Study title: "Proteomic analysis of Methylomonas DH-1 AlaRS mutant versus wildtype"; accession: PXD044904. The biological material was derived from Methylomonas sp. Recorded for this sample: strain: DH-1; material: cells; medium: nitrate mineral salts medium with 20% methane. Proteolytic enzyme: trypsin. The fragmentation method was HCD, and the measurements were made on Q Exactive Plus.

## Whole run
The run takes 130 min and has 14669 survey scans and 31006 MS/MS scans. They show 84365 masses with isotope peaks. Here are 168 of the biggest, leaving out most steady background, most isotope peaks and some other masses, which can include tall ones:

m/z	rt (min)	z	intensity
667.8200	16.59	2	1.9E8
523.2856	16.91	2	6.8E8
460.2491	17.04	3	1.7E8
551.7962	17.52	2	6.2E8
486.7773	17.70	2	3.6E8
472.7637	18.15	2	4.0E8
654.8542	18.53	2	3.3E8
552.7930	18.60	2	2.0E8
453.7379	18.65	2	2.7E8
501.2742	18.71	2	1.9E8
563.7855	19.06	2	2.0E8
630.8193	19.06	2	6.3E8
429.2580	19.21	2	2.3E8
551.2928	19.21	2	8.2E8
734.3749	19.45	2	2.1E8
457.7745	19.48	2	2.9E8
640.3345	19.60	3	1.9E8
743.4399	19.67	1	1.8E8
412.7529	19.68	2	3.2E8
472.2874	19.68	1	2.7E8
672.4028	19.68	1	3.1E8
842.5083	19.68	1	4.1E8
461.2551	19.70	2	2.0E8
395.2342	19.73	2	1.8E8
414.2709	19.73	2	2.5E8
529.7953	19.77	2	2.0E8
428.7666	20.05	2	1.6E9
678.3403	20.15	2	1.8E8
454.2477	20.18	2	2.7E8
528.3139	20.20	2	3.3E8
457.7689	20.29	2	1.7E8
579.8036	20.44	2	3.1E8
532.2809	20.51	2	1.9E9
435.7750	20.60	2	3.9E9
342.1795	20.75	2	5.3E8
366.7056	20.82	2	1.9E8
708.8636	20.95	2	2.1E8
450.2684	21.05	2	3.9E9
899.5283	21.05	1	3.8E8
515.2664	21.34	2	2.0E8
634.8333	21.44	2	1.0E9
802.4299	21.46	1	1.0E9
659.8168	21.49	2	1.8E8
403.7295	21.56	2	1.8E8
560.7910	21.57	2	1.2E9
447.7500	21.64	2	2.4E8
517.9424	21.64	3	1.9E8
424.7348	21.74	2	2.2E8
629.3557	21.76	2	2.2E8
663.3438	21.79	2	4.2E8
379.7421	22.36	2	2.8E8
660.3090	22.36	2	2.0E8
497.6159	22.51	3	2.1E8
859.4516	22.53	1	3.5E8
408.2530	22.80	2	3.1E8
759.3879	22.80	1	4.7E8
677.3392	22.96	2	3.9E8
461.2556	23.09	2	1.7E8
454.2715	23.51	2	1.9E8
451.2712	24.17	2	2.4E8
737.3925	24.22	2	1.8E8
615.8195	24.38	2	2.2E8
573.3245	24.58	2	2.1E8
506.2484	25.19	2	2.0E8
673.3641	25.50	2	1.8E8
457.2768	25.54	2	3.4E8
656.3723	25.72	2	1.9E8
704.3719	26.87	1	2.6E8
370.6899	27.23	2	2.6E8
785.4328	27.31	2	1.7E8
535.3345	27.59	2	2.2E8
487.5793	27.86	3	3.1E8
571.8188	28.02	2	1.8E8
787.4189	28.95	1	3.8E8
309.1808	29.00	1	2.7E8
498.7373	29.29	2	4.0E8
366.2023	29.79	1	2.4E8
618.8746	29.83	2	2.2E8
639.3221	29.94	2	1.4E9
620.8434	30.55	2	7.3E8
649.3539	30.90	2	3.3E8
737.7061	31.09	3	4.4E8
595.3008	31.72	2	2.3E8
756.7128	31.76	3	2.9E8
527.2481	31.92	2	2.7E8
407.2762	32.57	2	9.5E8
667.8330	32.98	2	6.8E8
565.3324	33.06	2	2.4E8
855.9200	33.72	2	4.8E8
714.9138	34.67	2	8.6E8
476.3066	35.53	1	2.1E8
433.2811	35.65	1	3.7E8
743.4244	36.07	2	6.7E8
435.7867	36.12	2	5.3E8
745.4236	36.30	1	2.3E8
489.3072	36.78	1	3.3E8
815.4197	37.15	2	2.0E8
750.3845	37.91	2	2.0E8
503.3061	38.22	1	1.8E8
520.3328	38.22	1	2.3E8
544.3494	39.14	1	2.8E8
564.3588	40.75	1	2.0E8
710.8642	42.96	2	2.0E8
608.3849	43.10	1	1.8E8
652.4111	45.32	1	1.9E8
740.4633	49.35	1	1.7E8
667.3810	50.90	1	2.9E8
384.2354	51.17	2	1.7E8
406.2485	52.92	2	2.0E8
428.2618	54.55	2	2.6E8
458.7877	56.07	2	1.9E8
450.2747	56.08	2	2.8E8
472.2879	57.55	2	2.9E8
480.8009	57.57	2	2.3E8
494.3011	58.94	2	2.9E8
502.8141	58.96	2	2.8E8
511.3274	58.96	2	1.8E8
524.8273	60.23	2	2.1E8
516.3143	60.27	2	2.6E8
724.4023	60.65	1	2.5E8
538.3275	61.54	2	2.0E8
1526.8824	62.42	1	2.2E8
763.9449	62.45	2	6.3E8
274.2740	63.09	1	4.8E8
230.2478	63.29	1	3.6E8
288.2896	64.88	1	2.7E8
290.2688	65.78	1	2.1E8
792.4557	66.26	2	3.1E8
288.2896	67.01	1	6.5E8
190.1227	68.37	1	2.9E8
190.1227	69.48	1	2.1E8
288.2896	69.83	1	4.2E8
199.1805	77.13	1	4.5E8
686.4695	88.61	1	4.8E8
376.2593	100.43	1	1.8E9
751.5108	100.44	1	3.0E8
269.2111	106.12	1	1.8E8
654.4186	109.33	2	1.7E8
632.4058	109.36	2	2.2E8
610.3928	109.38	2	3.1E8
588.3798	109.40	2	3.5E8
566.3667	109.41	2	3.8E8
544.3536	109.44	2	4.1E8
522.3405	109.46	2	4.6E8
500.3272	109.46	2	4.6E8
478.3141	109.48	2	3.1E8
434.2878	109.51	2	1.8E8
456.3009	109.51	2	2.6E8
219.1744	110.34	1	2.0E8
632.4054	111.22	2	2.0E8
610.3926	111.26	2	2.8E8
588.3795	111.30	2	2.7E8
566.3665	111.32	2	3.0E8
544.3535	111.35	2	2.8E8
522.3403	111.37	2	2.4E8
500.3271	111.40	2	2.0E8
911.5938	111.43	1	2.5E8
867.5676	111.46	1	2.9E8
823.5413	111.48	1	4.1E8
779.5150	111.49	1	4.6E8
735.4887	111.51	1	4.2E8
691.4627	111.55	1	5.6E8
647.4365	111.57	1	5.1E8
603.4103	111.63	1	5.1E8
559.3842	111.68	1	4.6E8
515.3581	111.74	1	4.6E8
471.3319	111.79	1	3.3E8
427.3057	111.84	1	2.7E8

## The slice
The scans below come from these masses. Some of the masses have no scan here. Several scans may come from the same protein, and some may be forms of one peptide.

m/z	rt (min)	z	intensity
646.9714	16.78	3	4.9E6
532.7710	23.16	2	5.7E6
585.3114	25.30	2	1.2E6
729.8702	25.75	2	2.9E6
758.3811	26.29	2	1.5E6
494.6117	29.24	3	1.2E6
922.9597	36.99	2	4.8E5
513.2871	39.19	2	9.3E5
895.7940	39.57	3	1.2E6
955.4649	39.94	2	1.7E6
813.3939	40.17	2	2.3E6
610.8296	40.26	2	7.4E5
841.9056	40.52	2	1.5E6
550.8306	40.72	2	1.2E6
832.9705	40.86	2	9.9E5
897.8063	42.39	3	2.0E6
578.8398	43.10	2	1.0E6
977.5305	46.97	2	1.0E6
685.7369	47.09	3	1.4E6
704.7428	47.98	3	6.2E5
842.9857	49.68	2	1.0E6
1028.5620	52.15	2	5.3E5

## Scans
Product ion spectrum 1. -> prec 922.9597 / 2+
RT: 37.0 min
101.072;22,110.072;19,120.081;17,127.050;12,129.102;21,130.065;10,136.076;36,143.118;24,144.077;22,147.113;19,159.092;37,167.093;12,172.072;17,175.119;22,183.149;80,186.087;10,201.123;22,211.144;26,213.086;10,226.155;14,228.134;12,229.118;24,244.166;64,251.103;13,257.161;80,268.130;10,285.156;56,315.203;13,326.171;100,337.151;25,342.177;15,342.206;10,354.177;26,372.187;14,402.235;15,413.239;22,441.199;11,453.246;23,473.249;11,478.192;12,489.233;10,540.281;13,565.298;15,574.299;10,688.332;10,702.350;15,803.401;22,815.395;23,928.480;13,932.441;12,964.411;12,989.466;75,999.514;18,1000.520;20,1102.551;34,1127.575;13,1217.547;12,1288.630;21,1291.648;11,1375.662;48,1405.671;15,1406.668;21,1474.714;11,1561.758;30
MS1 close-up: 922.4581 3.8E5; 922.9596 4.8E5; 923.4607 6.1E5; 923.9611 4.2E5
Peptide call: IDPIDYQAISYYSAPK with an M+1 precursor
Match confidence: confident
Peak identities: 326.171 (b3) | 244.166 (y2) | 136.076 (immonium Y) | 229.118 (b2) | 815.395 (y7) | 201.123 (a2) | 101.072 (immonium Q) | 129.102 (y1-H2O) | 1406.668 (y12 M+1) | 1000.520 (y9 M+1) | 147.113 (y1) | 999.514 (y9) | 565.298 (y5) | 402.235 (y4) | 1405.671 (y12) | 226.155 (y2-H2O) | 928.480 (y8) | 315.203 (y3) | 1127.575 (y10) | 478.192 (DYQA internal) | 441.199 (DPID internal) | 688.332 (PIDYQA internal) | 489.233 (PIDY internal)

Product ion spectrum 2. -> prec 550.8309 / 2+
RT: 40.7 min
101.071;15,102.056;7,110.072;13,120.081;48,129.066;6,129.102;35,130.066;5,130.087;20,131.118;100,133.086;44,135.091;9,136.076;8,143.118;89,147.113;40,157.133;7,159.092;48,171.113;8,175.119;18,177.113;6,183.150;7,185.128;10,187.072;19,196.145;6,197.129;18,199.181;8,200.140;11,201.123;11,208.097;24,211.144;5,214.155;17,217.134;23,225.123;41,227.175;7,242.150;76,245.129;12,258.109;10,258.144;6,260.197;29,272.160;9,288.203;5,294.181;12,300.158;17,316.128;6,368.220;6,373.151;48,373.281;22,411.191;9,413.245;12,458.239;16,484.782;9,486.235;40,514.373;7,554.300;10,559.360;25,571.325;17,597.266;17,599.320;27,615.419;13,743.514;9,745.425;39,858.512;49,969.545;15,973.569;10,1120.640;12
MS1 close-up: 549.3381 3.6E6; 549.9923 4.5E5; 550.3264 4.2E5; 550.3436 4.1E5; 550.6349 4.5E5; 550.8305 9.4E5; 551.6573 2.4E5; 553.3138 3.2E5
Peptide call: LQLGEWLLK with an M+1 precursor
Match confidence: fairly confident
Peak identities: 242.150 (b2) | 858.512 (y7) | 159.092 (immonium W) | 373.151 (GEW internal) | 225.123 (b2-NH3) | 147.113 (y1) | 486.235 (LGEW internal) | 745.425 (y6) | 129.102 (y1-H2O) | 260.197 (y2) | 559.360 (y4) | 373.281 (y3) | 130.087 (y1-NH3) | 214.155 (a2) | 101.071 (immonium Q) | 969.545 (y8-NH3) | 484.782 (y8-H2O^2) | 102.056 (immonium E)

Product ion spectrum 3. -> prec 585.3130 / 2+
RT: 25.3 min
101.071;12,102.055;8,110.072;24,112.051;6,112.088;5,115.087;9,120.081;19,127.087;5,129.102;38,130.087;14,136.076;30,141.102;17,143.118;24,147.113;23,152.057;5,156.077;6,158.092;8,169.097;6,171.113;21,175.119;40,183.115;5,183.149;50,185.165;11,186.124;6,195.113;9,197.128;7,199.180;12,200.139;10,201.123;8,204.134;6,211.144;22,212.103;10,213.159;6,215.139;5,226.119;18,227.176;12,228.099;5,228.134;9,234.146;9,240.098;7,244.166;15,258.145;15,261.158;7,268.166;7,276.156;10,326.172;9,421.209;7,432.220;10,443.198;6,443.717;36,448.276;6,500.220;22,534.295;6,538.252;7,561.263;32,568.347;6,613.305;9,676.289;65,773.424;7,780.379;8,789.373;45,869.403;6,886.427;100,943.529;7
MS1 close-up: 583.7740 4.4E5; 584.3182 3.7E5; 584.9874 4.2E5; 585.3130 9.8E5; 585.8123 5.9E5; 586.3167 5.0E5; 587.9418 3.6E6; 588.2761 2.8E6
Peptide call: LGIPLDEQER
Match confidence: confident
Peak identities: 886.427 (y7) | 676.289 (y5) | 789.373 (y6) | 175.119 (y1) | 443.717 (y7^2) | 561.263 (y4) | 143.118 (a2) | 171.113 (b2) | 101.071 (immonium Q) | 432.220 (y3) | 326.172 (PLD internal) | 158.092 (y1-NH3) | 102.055 (immonium E) | 268.166 (GIP internal) | 869.403 (y7-NH3) | 112.088 (immonium R-NH3)

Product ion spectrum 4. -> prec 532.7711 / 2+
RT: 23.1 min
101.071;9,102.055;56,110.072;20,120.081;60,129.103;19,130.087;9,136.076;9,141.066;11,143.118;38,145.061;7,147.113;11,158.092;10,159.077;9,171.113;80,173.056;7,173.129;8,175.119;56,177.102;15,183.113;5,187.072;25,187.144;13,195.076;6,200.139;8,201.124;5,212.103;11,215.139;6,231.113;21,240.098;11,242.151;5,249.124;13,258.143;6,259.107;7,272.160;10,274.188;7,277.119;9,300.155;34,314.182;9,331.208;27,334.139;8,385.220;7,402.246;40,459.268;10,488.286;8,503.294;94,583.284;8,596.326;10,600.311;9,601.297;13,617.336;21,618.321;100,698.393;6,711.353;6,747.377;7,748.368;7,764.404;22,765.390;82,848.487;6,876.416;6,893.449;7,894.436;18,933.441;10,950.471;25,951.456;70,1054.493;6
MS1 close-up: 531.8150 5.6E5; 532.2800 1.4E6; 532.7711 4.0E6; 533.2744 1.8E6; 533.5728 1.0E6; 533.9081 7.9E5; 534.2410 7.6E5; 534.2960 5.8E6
Peptide call: LGFEDSQIR
Match confidence: doubtful
Other contenders: LGFDESQIR [doubtful]
Peak identities for the leading candidate: 618.321 (y5) | 503.294 (y4) | 171.113 (b2) | 951.456 (y8) | 120.081 (immonium F) | 175.119 (y1) | 102.055 (immonium E) | 143.118 (a2) | 894.436 (y7) | 601.297 (y5-NH3) | 249.124 (FE-CO internal) | 158.092 (y1-NH3) | 933.441 (y8-H2O) | 600.311 (y5-H2O) | 101.071 (immonium Q) | 277.119 (FE internal) | 334.139 (GFE internal) | 259.107 (FE-H2O internal) | 876.416 (y7-H2O) | 242.151 (QI internal)

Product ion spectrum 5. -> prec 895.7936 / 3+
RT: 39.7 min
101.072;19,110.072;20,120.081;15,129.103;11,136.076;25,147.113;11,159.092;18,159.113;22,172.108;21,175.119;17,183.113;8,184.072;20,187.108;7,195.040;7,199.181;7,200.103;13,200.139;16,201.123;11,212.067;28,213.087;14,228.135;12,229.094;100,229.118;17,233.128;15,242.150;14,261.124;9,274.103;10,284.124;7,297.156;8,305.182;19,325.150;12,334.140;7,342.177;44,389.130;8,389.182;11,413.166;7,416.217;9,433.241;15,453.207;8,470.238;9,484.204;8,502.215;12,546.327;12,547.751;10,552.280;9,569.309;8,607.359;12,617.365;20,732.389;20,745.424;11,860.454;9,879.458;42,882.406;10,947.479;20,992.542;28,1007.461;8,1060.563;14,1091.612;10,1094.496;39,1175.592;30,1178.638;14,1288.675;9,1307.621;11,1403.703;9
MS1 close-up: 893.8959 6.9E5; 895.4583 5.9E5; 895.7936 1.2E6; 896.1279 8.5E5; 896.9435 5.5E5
Peptide call: NNIQVVAQHTGADSASVIFDALQSAK with an M+1 precursor
Match confidence: confident
Peak identities: 229.094 (b2) | 342.177 (b3) | 879.458 (y8) | 212.067 (b2-NH3) | 992.542 (y9) | 159.113 (SV-CO internal) | 172.108 (AQ-CO internal) | 110.072 (immonium H) | 732.389 (y7) | 617.365 (y6) | 101.072 (immonium Q) | 305.182 (y3) | 200.139 (y2-H2O) | 120.081 (immonium F) | 433.241 (y4) | 1178.638 (y11) | 242.150 (IQ internal) | 200.103 (AQ internal) | 325.150 (b3-NH3) | 228.135 (NI internal) | 546.327 (y5) | 129.103 (y1-H2O) | 201.123 (y2-NH3) | 147.113 (y1) | 274.103 (ADS internal) | 1091.612 (y10) | 470.238 (b4) | 552.280 (b5-NH3) | 416.217 (y4-NH3) | 453.207 (b4-NH3) | 569.309 (b5) | 187.108 (SV internal) | 334.140 (FDA internal)

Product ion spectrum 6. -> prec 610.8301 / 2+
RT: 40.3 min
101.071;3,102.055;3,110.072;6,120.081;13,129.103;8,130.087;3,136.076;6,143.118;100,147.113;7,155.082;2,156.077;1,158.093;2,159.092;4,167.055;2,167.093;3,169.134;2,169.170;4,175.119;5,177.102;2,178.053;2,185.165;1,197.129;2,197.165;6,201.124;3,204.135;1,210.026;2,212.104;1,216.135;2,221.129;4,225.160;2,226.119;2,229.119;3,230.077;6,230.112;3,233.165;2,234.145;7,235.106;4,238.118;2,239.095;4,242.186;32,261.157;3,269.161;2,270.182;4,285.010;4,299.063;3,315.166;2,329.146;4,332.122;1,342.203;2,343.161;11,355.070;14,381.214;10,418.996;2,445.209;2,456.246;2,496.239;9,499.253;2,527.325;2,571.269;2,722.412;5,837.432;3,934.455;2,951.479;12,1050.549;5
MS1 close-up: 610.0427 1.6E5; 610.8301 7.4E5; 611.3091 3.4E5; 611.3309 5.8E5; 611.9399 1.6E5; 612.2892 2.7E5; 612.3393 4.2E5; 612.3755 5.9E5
Peptide call: [+57.0215]-IVNDILDFSK
Match confidence: tentative
Other contenders: [+57.0215]-LVNDILDFSK [tentative]
Peak identities for the leading candidate: 143.118 (a1) | 242.186 (a2) | 120.081 (immonium F) | 951.479 (y8) | 343.161 (NDI internal) | 381.214 (y3) | 496.239 (y4) | 129.103 (y1-H2O) | 234.145 (y2) | 147.113 (y1) | 230.077 (ND internal) | 1050.549 (y9) | 722.412 (y6) | 235.106 (FS internal) | 270.182 (b2) | 329.146 (VND internal) | 229.119 (DI internal) | 130.087 (y1-NH3) | 201.124 (DI-CO internal) | 837.432 (y7) | 499.253 (b4) | 934.455 (y8-NH3) | 456.246 (NDIL internal) | 342.203 (DIL internal) | 216.135 (y2-H2O)

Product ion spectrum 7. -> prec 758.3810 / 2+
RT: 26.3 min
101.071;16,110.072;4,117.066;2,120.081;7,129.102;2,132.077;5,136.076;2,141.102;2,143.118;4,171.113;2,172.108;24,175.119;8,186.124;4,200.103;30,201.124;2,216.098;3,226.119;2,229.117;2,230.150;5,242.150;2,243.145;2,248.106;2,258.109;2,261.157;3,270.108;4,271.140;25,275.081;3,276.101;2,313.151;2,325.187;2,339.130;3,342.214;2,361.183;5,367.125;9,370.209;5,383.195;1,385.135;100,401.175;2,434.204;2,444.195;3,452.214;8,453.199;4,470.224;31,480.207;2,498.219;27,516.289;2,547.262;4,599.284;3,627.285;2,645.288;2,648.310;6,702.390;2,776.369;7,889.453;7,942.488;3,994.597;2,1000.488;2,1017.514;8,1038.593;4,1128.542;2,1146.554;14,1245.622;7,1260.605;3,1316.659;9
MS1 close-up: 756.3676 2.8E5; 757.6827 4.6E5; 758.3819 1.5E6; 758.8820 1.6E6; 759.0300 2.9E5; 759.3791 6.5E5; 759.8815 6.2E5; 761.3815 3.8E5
Peptide call: [+57.0215]-AAAVEQLQTWGER
Match confidence: leaning
Peak identities: 200.103 (b2) | 271.140 (b3) | 172.108 (a2) | 101.071 (a1) | 1146.554 (y9) | 1316.659 (y11) | 175.119 (y1) | 1017.514 (y8) | 1245.622 (y10) | 776.369 (y6) | 889.453 (y7) | 648.310 (y5) | 361.183 (y3) | 370.209 (b4) | 547.262 (y4) | 1000.488 (y8-NH3) | 243.145 (a3) | 1128.542 (y9-H2O) | 242.150 (AAV internal) | 342.214 (a4)

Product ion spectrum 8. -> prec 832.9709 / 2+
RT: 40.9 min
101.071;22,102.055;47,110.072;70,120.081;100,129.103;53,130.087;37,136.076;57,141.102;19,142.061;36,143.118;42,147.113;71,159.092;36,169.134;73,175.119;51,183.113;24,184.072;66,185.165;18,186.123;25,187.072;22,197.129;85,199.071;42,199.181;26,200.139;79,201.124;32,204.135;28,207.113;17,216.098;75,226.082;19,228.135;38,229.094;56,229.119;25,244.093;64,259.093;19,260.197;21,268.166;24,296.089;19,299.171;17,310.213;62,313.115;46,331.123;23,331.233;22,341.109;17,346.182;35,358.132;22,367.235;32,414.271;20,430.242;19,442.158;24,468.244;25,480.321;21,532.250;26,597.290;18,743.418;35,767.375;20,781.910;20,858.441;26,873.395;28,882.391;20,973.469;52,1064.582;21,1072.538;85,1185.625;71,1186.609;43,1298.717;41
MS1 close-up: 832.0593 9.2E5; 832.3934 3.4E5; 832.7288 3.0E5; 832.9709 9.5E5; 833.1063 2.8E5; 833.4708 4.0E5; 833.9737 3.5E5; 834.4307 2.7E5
Peptide call: GLPVLIVDDNNINLR
Match confidence: confident
Peak identities: 1072.538 (y9) | 1185.625 (y10) | 973.469 (y8) | 175.119 (y1) | 143.118 (a2) | 1298.717 (y11) | 743.418 (y6) | 367.235 (b4) | 858.441 (y7) | 268.166 (b3) | 480.321 (b5)

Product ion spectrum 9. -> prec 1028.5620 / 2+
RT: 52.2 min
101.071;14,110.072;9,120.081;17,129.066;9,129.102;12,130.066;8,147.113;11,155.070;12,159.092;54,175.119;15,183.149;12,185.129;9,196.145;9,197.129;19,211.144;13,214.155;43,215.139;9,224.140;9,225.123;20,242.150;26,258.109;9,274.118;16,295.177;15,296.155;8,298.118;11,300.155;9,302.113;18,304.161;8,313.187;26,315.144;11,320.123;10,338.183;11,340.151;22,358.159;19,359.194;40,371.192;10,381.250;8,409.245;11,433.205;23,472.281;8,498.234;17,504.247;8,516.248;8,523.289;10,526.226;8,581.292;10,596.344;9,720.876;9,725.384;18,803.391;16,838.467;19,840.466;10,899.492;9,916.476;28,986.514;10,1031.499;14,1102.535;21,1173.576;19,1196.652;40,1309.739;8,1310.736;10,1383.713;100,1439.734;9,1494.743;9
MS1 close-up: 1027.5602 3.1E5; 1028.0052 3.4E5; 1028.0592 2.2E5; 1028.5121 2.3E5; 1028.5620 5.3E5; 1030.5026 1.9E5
Peptide call: QIALDGFLPLSGLQELPDK with an M+2 precursor
Match confidence: confident
Peak identities: 214.155 (a2) | 359.194 (y3) | 1196.652 (y11) | 313.187 (b3) | 242.150 (b2) | 225.123 (b2-NH3) | 120.081 (immonium F) | 295.177 (b3-H2O) | 101.071 (a1) | 129.102 (y1-H2O) | 147.113 (y1) | 409.245 (b4-NH3) | 986.514 (y9) | 1310.736 (y12 M+1) | 581.292 (b6-NH3) | 840.466 (b8-H2O) | 371.192 (LQE internal) | 523.289 (b5-H2O) | 320.123 (DGF internal) | 596.344 (PLSGLQ internal) | 899.492 (y8) | 224.140 (b2-H2O) | 300.155 (ALD internal) | 472.281 (y4) | 1309.739 (y12)

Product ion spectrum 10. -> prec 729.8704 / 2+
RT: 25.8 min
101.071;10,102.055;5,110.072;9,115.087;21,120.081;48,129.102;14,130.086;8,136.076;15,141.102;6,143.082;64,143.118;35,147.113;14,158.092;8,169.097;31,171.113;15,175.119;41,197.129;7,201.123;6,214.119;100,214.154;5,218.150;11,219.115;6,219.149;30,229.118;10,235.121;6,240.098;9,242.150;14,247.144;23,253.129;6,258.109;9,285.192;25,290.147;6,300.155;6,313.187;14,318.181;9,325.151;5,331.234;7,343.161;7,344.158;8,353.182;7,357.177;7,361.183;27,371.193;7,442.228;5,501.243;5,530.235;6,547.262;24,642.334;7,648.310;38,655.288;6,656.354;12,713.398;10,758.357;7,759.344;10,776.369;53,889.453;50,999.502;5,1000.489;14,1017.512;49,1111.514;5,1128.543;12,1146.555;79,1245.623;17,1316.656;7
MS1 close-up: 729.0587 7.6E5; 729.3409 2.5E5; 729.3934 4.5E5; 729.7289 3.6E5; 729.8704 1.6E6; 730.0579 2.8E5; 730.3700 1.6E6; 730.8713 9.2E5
Peptide call: AAAVEQLQTWGER
Match confidence: confident
Peak identities: 214.119 (b3) | 1146.555 (y9) | 143.082 (b2) | 776.369 (y6) | 889.453 (y7) | 1017.512 (y8) | 175.119 (y1) | 648.310 (y5) | 143.118 (AV-CO internal) | 361.183 (y3) | 285.192 (a4) | 547.262 (y4) | 115.087 (a2) | 1245.623 (y10) | 171.113 (AV internal) | 313.187 (b4) | 1000.489 (y8-NH3) | 242.150 (QL internal) | 1128.543 (y9-H2O) | 101.071 (immonium Q) | 229.118 (VE internal) | 759.344 (y6-NH3) | 258.109 (EQ internal) | 240.098 (EQ-H2O internal) | 344.158 (y3-NH3) | 158.092 (y1-NH3) | 357.177 (VEQ internal) | 371.193 (EQL internal) | 353.182 (EQL-H2O internal) | 758.357 (y6-H2O) | 1316.656 (y11) | 201.123 (VE-CO internal) | 300.155 (AVE internal) | 530.235 (y4-NH3) | 999.502 (y8-H2O) | 442.228 (b5) | 102.055 (immonium E) | 214.154 (QL-CO internal)

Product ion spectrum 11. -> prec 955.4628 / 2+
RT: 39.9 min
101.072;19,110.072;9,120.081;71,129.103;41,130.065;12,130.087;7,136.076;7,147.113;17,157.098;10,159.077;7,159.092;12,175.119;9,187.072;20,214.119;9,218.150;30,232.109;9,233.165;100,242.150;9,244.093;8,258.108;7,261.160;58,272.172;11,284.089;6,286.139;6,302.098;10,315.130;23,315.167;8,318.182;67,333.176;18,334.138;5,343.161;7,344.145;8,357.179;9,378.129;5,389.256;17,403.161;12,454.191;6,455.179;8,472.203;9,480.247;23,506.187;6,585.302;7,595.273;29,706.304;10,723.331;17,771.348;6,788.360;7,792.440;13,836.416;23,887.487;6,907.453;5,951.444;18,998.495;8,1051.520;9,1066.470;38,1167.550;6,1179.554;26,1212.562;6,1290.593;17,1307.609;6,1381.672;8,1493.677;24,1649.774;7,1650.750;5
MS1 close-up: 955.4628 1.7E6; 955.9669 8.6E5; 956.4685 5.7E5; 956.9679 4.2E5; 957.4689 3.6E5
Peptide call: FIGVGEQIDDLQDFDAK
Match confidence: confident
Peak identities: 233.165 (a2) | 120.081 (immonium F) | 318.182 (b3) | 261.160 (b2) | 129.103 (y1-H2O) | 1066.470 (y9) | 218.150 (y2) | 595.273 (y5) | 1179.554 (y10) | 1493.677 (y13) | 836.416 (y7) | 315.130 (GEQ internal) | 480.247 (y4) | 187.072 (GE internal) | 101.072 (immonium Q) | 333.176 (y3) | 951.444 (y8) | 723.331 (y6) | 147.113 (y1) | 1290.593 (y11-NH3) | 706.304 (y6-NH3) | 157.098 (GV internal) | 472.203 (QIDD internal) | 242.150 (QI internal) | 214.119 (GVG internal) | 357.179 (QID internal) | 244.093 (QD internal) | 315.167 (y3-H2O) | 344.145 (IDD internal) | 159.077 (GE-CO internal) | 130.087 (y1-NH3) | 343.161 (GVGE internal) | 1649.774 (y15) | 788.360 (y14-NH3^2) | 258.108 (EQ internal) | 585.302 (b6-H2O) | 506.187 (QDFD internal) | 1307.609 (y11) | 286.139 (VGE internal) | 334.138 (FDA internal) | 378.129 (DFD internal)

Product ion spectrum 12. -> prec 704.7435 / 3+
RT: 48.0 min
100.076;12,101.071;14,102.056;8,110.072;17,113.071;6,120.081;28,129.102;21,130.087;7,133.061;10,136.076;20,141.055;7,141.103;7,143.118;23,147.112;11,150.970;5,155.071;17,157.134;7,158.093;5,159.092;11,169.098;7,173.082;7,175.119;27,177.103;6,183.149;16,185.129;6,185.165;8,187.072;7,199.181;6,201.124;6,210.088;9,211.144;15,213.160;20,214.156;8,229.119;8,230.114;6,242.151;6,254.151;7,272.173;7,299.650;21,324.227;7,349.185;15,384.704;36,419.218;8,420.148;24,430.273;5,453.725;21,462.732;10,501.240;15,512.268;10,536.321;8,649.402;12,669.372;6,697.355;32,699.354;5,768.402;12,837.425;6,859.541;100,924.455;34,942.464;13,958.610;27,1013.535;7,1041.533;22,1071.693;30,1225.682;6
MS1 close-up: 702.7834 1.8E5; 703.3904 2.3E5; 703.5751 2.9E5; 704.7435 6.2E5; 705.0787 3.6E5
Peptide call: [+57.0215]-RGETPVASSVIVPIIFTLR
Match confidence: leaning
Peak identities: 859.541 (y7) | 384.704 (b7^2) | 924.455 (b9-H2O) | 1071.693 (y9) | 120.081 (immonium F) | 958.610 (y8) | 175.119 (y1) | 1041.533 (b10) | 299.650 (b5^2) | 213.160 (VI internal) | 183.149 (PI-CO internal) | 211.144 (PI internal) | 349.185 (b6^2) | 501.240 (b4) | 942.464 (b9) | 768.402 (b7) | 649.402 (y5) | 462.732 (b9-H2O^2) | 512.268 (b10-H2O^2) | 185.165 (VI-CO internal) | 102.056 (immonium E) | 419.218 (b8-H2O^2) | 536.321 (y4) | 1013.535 (a10) | 324.227 (PII internal) | 187.072 (GE internal) | 837.425 (b8-H2O) | 158.093 (y1-NH3) | 430.273 (y7^2)

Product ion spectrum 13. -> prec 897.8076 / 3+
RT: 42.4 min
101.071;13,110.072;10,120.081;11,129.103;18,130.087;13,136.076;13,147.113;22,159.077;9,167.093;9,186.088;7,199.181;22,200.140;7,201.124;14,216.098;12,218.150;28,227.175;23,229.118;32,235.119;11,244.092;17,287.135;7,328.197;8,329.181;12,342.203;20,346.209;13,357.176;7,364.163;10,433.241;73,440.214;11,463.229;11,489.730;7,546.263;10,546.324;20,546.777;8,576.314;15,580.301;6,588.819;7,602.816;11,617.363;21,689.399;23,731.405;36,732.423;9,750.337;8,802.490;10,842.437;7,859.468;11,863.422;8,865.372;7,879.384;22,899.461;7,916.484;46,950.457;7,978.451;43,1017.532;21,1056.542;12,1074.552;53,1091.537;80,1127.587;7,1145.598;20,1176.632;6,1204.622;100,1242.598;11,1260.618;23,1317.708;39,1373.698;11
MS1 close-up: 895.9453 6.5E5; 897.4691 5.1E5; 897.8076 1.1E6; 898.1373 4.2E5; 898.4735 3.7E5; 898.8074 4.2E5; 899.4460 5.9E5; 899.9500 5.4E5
Peptide call: LDESAPHEVLLILDAGTGQNALSQAK with an M+1 precursor
Match confidence: confident
Peak identities: 1204.622 (b11) | 1091.537 (b10) | 433.241 (y4) | 1074.552 (y11) | 916.484 (y9) | 978.451 (b9) | 1317.708 (b12) | 731.405 (y7) | 229.118 (b2) | 218.150 (y2) | 1260.618 (y13) | 689.399 (PHEVLL internal) | 227.175 (LL internal) | 879.384 (b8) | 199.181 (LL-CO internal) | 147.113 (y1) | 617.363 (y6) | 1017.532 (y10) | 546.324 (y5) | 342.203 (EVL internal) | 1145.598 (y12) | 129.103 (y1-H2O) | 244.092 (DAG internal) | 576.314 (PHEVL internal) | 201.124 (a2) | 346.209 (y3) | 101.071 (immonium Q) | 130.087 (y1-NH3) | 329.181 (y3-NH3) | 1056.542 (y11-H2O) | 216.098 (SQ internal) | 1242.598 (y13-H2O) | 463.229 (PHEV internal) | 1373.698 (y14) | 235.119 (PH internal) | 859.468 (y8) | 602.816 (b11^2) | 110.072 (immonium H) | 364.163 (PHE internal) | 159.077 (SA internal) | 750.337 (b7) | 328.197 (y3-H2O) | 200.140 (y2-H2O) | 950.457 (a9) | 186.088 (GQ internal) | 842.437 (y8-NH3) | 1127.587 (y12-H2O) | 899.461 (y9-NH3) | 287.135 (TGQ internal) | 357.176 (LDAG internal) | 489.730 (b9^2) | 1176.632 (a11)

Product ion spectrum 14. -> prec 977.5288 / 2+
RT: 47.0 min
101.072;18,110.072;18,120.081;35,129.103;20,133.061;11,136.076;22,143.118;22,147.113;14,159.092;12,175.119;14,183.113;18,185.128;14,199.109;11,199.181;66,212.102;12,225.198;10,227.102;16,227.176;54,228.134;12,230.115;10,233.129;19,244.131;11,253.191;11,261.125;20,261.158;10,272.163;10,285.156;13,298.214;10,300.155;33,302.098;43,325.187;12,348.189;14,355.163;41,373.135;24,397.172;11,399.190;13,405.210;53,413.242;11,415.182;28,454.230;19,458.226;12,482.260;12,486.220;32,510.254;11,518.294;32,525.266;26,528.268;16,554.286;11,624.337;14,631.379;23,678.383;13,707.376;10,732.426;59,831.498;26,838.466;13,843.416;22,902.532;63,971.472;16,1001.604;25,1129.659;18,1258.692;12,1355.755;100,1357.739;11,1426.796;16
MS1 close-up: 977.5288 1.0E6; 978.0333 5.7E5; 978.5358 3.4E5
Peptide call: LLADDAPEQVAVTLLGGGSK
Match confidence: confident
Peak identities: 1355.755 (y14) | 199.181 (a2) | 902.532 (y10) | 732.426 (y8) | 227.176 (b2) | 405.210 (y5) | 302.098 (ADD internal) | 355.163 (PEQ internal) | 300.155 (LAD internal) | 518.294 (y6) | 415.182 (LADD internal) | 525.266 (PEQVA internal) | 831.498 (y9) | 1001.604 (y11) | 373.135 (ADDA internal) | 631.379 (y7) | 129.103 (y1-H2O) | 454.230 (PEQV internal) | 101.072 (immonium Q) | 1129.659 (y12) | 227.102 (PE internal) | 1426.796 (y15) | 528.268 (b5) | 147.113 (y1) | 348.189 (y4) | 185.128 (LA internal) | 624.337 (PEQVAV internal) | 678.383 (y14^2) | 285.156 (LGGG internal) | 228.134 (QV internal) | 1258.692 (y13) | 413.242 (b4) | 510.254 (b5-H2O) | 199.109 (PE-CO internal) | 272.163 (AVT internal) | 298.214 (b3)

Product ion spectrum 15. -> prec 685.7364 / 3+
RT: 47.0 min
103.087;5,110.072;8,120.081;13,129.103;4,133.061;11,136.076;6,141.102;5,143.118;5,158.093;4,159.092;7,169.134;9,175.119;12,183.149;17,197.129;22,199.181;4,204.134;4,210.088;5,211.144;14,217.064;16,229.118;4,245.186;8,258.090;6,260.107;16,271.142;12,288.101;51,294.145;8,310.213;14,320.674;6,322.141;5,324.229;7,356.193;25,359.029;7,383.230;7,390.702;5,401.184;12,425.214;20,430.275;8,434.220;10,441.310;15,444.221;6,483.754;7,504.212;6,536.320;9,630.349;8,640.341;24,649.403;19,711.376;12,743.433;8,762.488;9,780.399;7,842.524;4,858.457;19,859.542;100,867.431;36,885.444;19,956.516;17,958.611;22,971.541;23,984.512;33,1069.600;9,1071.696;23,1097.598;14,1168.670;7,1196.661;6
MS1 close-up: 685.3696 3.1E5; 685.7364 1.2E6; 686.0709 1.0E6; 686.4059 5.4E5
Peptide call: RGETPVASSVIVPIIFTLR
Match confidence: confident
Peak identities: 859.542 (y7) | 867.431 (b9-H2O) | 984.512 (b10) | 356.193 (b7^2) | 640.341 (b6) | 1071.696 (y9) | 197.129 (PV internal) | 958.611 (y8) | 649.403 (y5) | 885.444 (b9) | 183.149 (PI-CO internal) | 956.516 (a10) | 1097.598 (b11) | 211.144 (PI internal) | 310.213 (IVP internal) | 120.081 (immonium F) | 175.119 (y1) | 271.142 (b5^2) | 711.376 (b7) | 434.220 (b9-H2O^2) | 762.488 (y6) | 169.134 (PV-CO internal) | 536.320 (y4) | 1069.600 (a11) | 430.275 (y7^2) | 1168.670 (a12) | 483.754 (b10-H2O^2) | 324.229 (PII internal) | 780.399 (b8-H2O) | 320.674 (b6^2) | 444.221 (b4) | 1196.661 (b12) | 390.702 (b8-H2O^2) | 158.093 (y1-NH3)

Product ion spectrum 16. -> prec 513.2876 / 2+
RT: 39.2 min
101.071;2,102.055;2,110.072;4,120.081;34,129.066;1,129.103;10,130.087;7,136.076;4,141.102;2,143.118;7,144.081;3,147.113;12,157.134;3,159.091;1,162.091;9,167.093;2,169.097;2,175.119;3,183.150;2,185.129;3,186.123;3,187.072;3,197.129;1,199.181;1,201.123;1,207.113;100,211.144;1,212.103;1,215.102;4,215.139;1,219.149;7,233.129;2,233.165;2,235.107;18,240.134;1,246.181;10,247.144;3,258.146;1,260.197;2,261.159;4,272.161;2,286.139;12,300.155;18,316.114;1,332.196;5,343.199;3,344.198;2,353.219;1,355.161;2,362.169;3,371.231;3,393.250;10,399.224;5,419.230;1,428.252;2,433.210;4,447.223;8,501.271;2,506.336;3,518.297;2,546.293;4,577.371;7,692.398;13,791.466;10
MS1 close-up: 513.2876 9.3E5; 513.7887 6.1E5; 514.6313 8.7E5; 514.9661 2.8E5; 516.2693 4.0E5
Peptide call: SFVDALFVK
Match confidence: confident
Peak identities: 207.113 (a2) | 120.081 (immonium F) | 300.155 (DAL internal) | 235.107 (b2) | 692.398 (y6) | 147.113 (y1) | 286.139 (VDA internal) | 129.103 (y1-H2O) | 791.466 (y7) | 393.250 (y3) | 246.181 (y2) | 447.223 (DALF internal) | 577.371 (y5) | 130.087 (y1-NH3) | 219.149 (FV-CO internal) | 332.196 (ALF internal) | 399.224 (VDAL internal) | 261.159 (LF internal) | 433.210 (FVDA internal) | 215.102 (VD internal) | 187.072 (DA internal) | 506.336 (y4) | 185.129 (AL internal) | 247.144 (FV internal) | 157.134 (AL-CO internal) | 362.169 (FVD internal) | 233.165 (LF-CO internal)

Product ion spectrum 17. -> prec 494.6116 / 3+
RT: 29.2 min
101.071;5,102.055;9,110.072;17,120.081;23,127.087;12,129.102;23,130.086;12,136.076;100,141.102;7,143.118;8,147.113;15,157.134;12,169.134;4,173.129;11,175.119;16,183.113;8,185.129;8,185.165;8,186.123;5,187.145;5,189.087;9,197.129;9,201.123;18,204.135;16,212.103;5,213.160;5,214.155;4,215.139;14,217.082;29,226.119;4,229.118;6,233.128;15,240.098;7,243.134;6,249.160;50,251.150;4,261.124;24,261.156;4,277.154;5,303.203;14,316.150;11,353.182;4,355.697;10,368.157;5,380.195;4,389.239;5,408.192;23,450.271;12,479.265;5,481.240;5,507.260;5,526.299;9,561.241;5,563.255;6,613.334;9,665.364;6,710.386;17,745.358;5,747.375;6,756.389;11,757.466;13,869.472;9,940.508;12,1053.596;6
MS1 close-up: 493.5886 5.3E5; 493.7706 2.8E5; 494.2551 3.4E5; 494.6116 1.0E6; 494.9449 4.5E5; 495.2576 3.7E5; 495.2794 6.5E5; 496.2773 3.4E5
Peptide call: ISEVLALTEHLEK
Match confidence: confident
Peak identities: 129.102 (y1-H2O) | 201.123 (b2) | 110.072 (immonium H) | 147.113 (y1) | 940.508 (y8) | 130.086 (y1-NH3) | 756.389 (y6) | 173.129 (a2) | 869.472 (y7) | 526.299 (y4) | 102.055 (immonium E) | 183.113 (b2-H2O) | 1053.596 (y9) | 389.239 (y3)

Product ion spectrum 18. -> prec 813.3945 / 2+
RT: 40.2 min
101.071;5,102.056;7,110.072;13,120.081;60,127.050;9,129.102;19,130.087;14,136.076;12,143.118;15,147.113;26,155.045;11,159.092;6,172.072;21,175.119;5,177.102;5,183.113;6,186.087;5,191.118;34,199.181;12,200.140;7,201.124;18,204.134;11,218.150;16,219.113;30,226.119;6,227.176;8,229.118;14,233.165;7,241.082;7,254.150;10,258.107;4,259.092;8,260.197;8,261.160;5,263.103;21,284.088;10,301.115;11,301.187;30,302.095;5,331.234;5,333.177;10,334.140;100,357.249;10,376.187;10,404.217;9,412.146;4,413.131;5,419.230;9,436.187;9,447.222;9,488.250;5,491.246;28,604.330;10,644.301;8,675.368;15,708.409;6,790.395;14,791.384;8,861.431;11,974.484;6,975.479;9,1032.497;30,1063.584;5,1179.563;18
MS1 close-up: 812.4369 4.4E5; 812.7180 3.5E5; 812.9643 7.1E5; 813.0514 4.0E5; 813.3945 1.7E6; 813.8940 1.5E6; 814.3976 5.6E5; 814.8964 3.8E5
Peptide call: AFDLFGNADALSADAK
Match confidence: confident
Peak identities: 334.140 (b3) | 120.081 (immonium F) | 191.118 (a2) | 219.113 (b2) | 1032.497 (y11) | 491.246 (y5) | 147.113 (y1) | 172.072 (GN internal) | 263.103 (FD internal) | 129.102 (y1-H2O) | 201.124 (y2-NH3) | 1179.563 (y12) | 218.150 (y2) | 675.368 (y7) | 790.395 (y8) | 229.118 (DL internal) | 130.087 (y1-NH3) | 301.115 (NAD internal) | 861.431 (y9) | 604.330 (y6) | 376.187 (FDL internal) | 333.177 (y3) | 975.479 (y10) | 404.217 (y4) | 419.230 (a4) | 447.222 (b4) | 200.140 (y2-H2O) | 233.165 (LF-CO internal) | 186.087 (NA internal) | 261.160 (LF internal) | 258.107 (ADA internal)

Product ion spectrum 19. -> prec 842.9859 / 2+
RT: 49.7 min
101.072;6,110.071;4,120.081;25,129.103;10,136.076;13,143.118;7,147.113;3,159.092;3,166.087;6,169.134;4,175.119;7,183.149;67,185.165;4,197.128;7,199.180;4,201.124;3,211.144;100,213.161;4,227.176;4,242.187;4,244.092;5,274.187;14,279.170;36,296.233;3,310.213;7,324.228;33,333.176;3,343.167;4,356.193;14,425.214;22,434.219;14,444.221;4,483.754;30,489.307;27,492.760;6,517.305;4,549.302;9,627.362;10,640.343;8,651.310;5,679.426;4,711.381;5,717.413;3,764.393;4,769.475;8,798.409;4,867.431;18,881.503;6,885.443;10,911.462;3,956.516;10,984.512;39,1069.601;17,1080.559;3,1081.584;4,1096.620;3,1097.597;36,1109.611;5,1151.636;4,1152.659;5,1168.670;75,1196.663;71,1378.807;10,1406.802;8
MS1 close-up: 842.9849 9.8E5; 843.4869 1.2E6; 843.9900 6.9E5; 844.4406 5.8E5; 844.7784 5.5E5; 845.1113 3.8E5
Against scan 15, the neutral mass is about 370.23 Da lighter. The peaks in common include scan 15's b4, b6, b7, b9, b10, b11 and b12. Moved by the same mass: that scan's y4 to 166.087 (y1 here), y5 to 279.170 (y2 here), y7 to 489.307 (y4 here).
Peptide call: RGETPVASSVIVPIIF
Match confidence: confident
Peak identities: 211.144 (PI internal) | 1168.670 (a12) | 1196.663 (b12) | 183.149 (PI-CO internal) | 984.512 (b10) | 279.170 (y2) | 1097.597 (b11) | 324.228 (PII internal) | 483.754 (b10-H2O^2) | 489.307 (y4) | 120.081 (immonium F) | 867.431 (b9-H2O) | 1069.601 (a11) | 434.219 (b9-H2O^2) | 1378.807 (a14) | 885.443 (b9) | 956.516 (a10) | 549.302 (b11^2) | 1406.802 (b14) | 640.343 (b6) | 197.128 (PV internal) | 310.213 (IVP internal) | 492.760 (b10^2) | 166.087 (y1) | 711.381 (b7) | 185.165 (VI-CO internal) | 199.180 (II-CO internal) | 227.176 (II internal) | 798.409 (b8) | 444.221 (b4) | 169.134 (PV-CO internal) | 213.161 (VI internal)

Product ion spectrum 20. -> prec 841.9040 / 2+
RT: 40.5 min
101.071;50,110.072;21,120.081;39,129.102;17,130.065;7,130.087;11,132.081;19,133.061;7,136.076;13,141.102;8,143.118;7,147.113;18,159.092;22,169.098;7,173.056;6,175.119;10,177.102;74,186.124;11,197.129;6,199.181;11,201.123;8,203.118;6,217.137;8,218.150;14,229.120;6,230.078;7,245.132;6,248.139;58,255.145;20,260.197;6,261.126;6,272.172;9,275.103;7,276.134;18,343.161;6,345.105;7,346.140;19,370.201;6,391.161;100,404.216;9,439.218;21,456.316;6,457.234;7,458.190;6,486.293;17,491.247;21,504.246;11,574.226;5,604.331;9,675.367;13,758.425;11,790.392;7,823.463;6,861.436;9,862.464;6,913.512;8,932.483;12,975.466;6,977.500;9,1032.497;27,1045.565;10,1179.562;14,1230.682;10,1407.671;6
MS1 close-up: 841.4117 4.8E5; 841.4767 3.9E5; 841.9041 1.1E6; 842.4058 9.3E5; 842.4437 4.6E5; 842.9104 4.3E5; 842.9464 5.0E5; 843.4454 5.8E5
Against scan 18, this peptide measures about 57.02 Da heavier. Recurring here: scan 18's y5, y6, y7, y8, y9, y10, y11 and y12. Moved by the same mass: scan 18's b2 to 276.134, b3 to 391.161, b4 to 504.246.
Peptide call: [+57.0215]-AFDLFGNADALSADAK
Match confidence: leaning
Peak identities: 391.161 (b3) | 248.139 (a2) | 101.071 (a1) | 120.081 (immonium F) | 1032.497 (y11) | 491.247 (y5) | 276.134 (b2) | 147.113 (y1) | 129.102 (y1-H2O) | 218.150 (y2) | 1179.562 (y12) | 675.367 (y7) | 504.246 (b4) | 130.087 (y1-NH3) | 404.216 (y4) | 861.436 (y9) | 604.331 (y6) | 201.123 (y2-NH3) | 790.392 (y8) | 229.120 (DL internal) | 975.466 (y10) | 1407.671 (y14)

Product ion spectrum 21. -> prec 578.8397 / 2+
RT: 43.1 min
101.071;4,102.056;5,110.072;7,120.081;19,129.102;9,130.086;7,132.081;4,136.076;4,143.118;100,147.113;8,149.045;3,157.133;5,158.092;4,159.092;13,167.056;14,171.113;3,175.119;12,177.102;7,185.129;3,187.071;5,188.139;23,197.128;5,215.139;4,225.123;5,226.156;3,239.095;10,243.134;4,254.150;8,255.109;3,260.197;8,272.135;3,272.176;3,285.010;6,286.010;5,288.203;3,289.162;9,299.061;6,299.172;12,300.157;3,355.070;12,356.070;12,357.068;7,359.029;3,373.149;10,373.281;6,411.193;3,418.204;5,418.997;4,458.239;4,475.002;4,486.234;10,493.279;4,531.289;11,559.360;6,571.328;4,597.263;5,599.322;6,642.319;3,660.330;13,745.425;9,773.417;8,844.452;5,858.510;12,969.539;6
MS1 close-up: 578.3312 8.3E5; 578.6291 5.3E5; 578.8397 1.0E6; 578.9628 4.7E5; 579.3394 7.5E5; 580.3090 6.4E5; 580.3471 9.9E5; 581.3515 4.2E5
Peptide call: [+57.0215]-LQLGEWLLK
Match confidence: fairly confident
Peak identities: 143.118 (a1) | 159.092 (immonium W) | 299.172 (b2) | 858.510 (y7) | 486.234 (LGEW internal) | 373.149 (GEW internal) | 129.102 (y1-H2O) | 745.425 (y6) | 147.113 (y1) | 260.197 (y2) | 130.086 (y1-NH3) | 373.281 (y3) | 969.539 (y8-NH3) | 559.360 (y4) | 102.056 (immonium E) | 101.071 (immonium Q) | 300.157 (LGE internal) | 171.113 (b1)

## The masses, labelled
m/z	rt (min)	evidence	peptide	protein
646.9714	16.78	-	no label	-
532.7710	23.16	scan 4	LGFEDSQIR (only a guess)	-
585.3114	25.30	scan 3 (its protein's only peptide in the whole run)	LGIPLDEQER	Iron-regulated ABC transporter membrane component SufB (A0ABY2CRS1) (rests on one peptide)
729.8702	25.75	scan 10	AAAVEQLQTWGER	ftsY
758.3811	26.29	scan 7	[+57.0215]-AAAVEQLQTWGER (uncertain)	ftsY, if the peptide is right
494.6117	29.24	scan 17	ISEVLALTEHLEK	Sensory/regulatory protein RpfC (A0AA91DFZ5)
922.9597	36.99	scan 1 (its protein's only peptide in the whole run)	IDPIDYQAISYYSAPK with an M+1 precursor	Iron-regulated ABC transporter membrane component SufB (A0ABY2CRS1) (rests on one peptide)
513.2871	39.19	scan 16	SFVDALFVK	ftsY
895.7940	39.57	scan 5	NNIQVVAQHTGADSASVIFDALQSAK with an M+1 precursor	ftsY
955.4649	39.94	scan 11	FIGVGEQIDDLQDFDAK	ftsY
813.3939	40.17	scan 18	AFDLFGNADALSADAK	ftsY
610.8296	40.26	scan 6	[+57.0215]-IVNDILDFSK (I or L uncertain)	Sensory/regulatory protein RpfC (A0AA91DFZ5)
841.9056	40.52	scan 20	[+57.0215]-AFDLFGNADALSADAK (uncertain)	ftsY, if the peptide is right
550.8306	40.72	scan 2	LQLGEWLLK with an M+1 precursor	Molecular chaperone DnaK (A0A291INF7)
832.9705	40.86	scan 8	GLPVLIVDDNNINLR	Sensory/regulatory protein RpfC (A0AA91DFZ5)
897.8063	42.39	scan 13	LDESAPHEVLLILDAGTGQNALSQAK with an M+1 precursor	ftsY
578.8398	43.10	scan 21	[+57.0215]-LQLGEWLLK	Molecular chaperone DnaK (A0A291INF7)
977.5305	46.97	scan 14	LLADDAPEQVAVTLLGGGSK	Molecular chaperone DnaK (A0A291INF7)
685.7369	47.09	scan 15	RGETPVASSVIVPIIFTLR	Protein TonB (A0A177NNB3)
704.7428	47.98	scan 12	[+57.0215]-RGETPVASSVIVPIIFTLR (uncertain)	Protein TonB (A0A177NNB3), if the peptide is right
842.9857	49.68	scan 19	RGETPVASSVIVPIIF	Protein TonB (A0A177NNB3)
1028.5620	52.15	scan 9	QIALDGFLPLSGLQELPDK with an M+2 precursor	Molecular chaperone DnaK (A0A291INF7)

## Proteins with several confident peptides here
- Scans 1 and 3: 2 peptides of Iron-regulated ABC transporter membrane component SufB (EDE11_102228, A0ABY2CRS1, Methylomonas methanica). These scans cover residues 75-90 and 113-122 of its 482 residues.
- Scans 2, 9, 14 and 21: 3 peptides of Molecular chaperone DnaK (A1356_08370, A0A291INF7, Methylomonas koyamae). These scans cover residues 310-329, 346-364 and 793-801 of its 925 residues.
- Scans 5, 10, 11, 13, 16 and 18: 6 peptides of Signal recognition particle receptor FtsY (ftsY, A0AA91I556, Methylomonas koyamae). These scans cover residues 215-230, 491-529, 564-589 and 627-652 of its 653 residues. Scans 7 and 20 may belong here too.
- Scans 6, 8 and 17: 3 peptides of Sensory/regulatory protein RpfC (A1356_03800, A0AA91DFZ5, Methylomonas koyamae). These scans cover residues 198-210, 280-289 and 474-488 of its 869 residues.
- Scans 15 and 19: 2 peptides of Protein TonB (A1355_05330, A0A177NNB3, Methylomonas koyamae). These scans cover residues 245-263 of its 264 residues. Scan 12 may belong here too.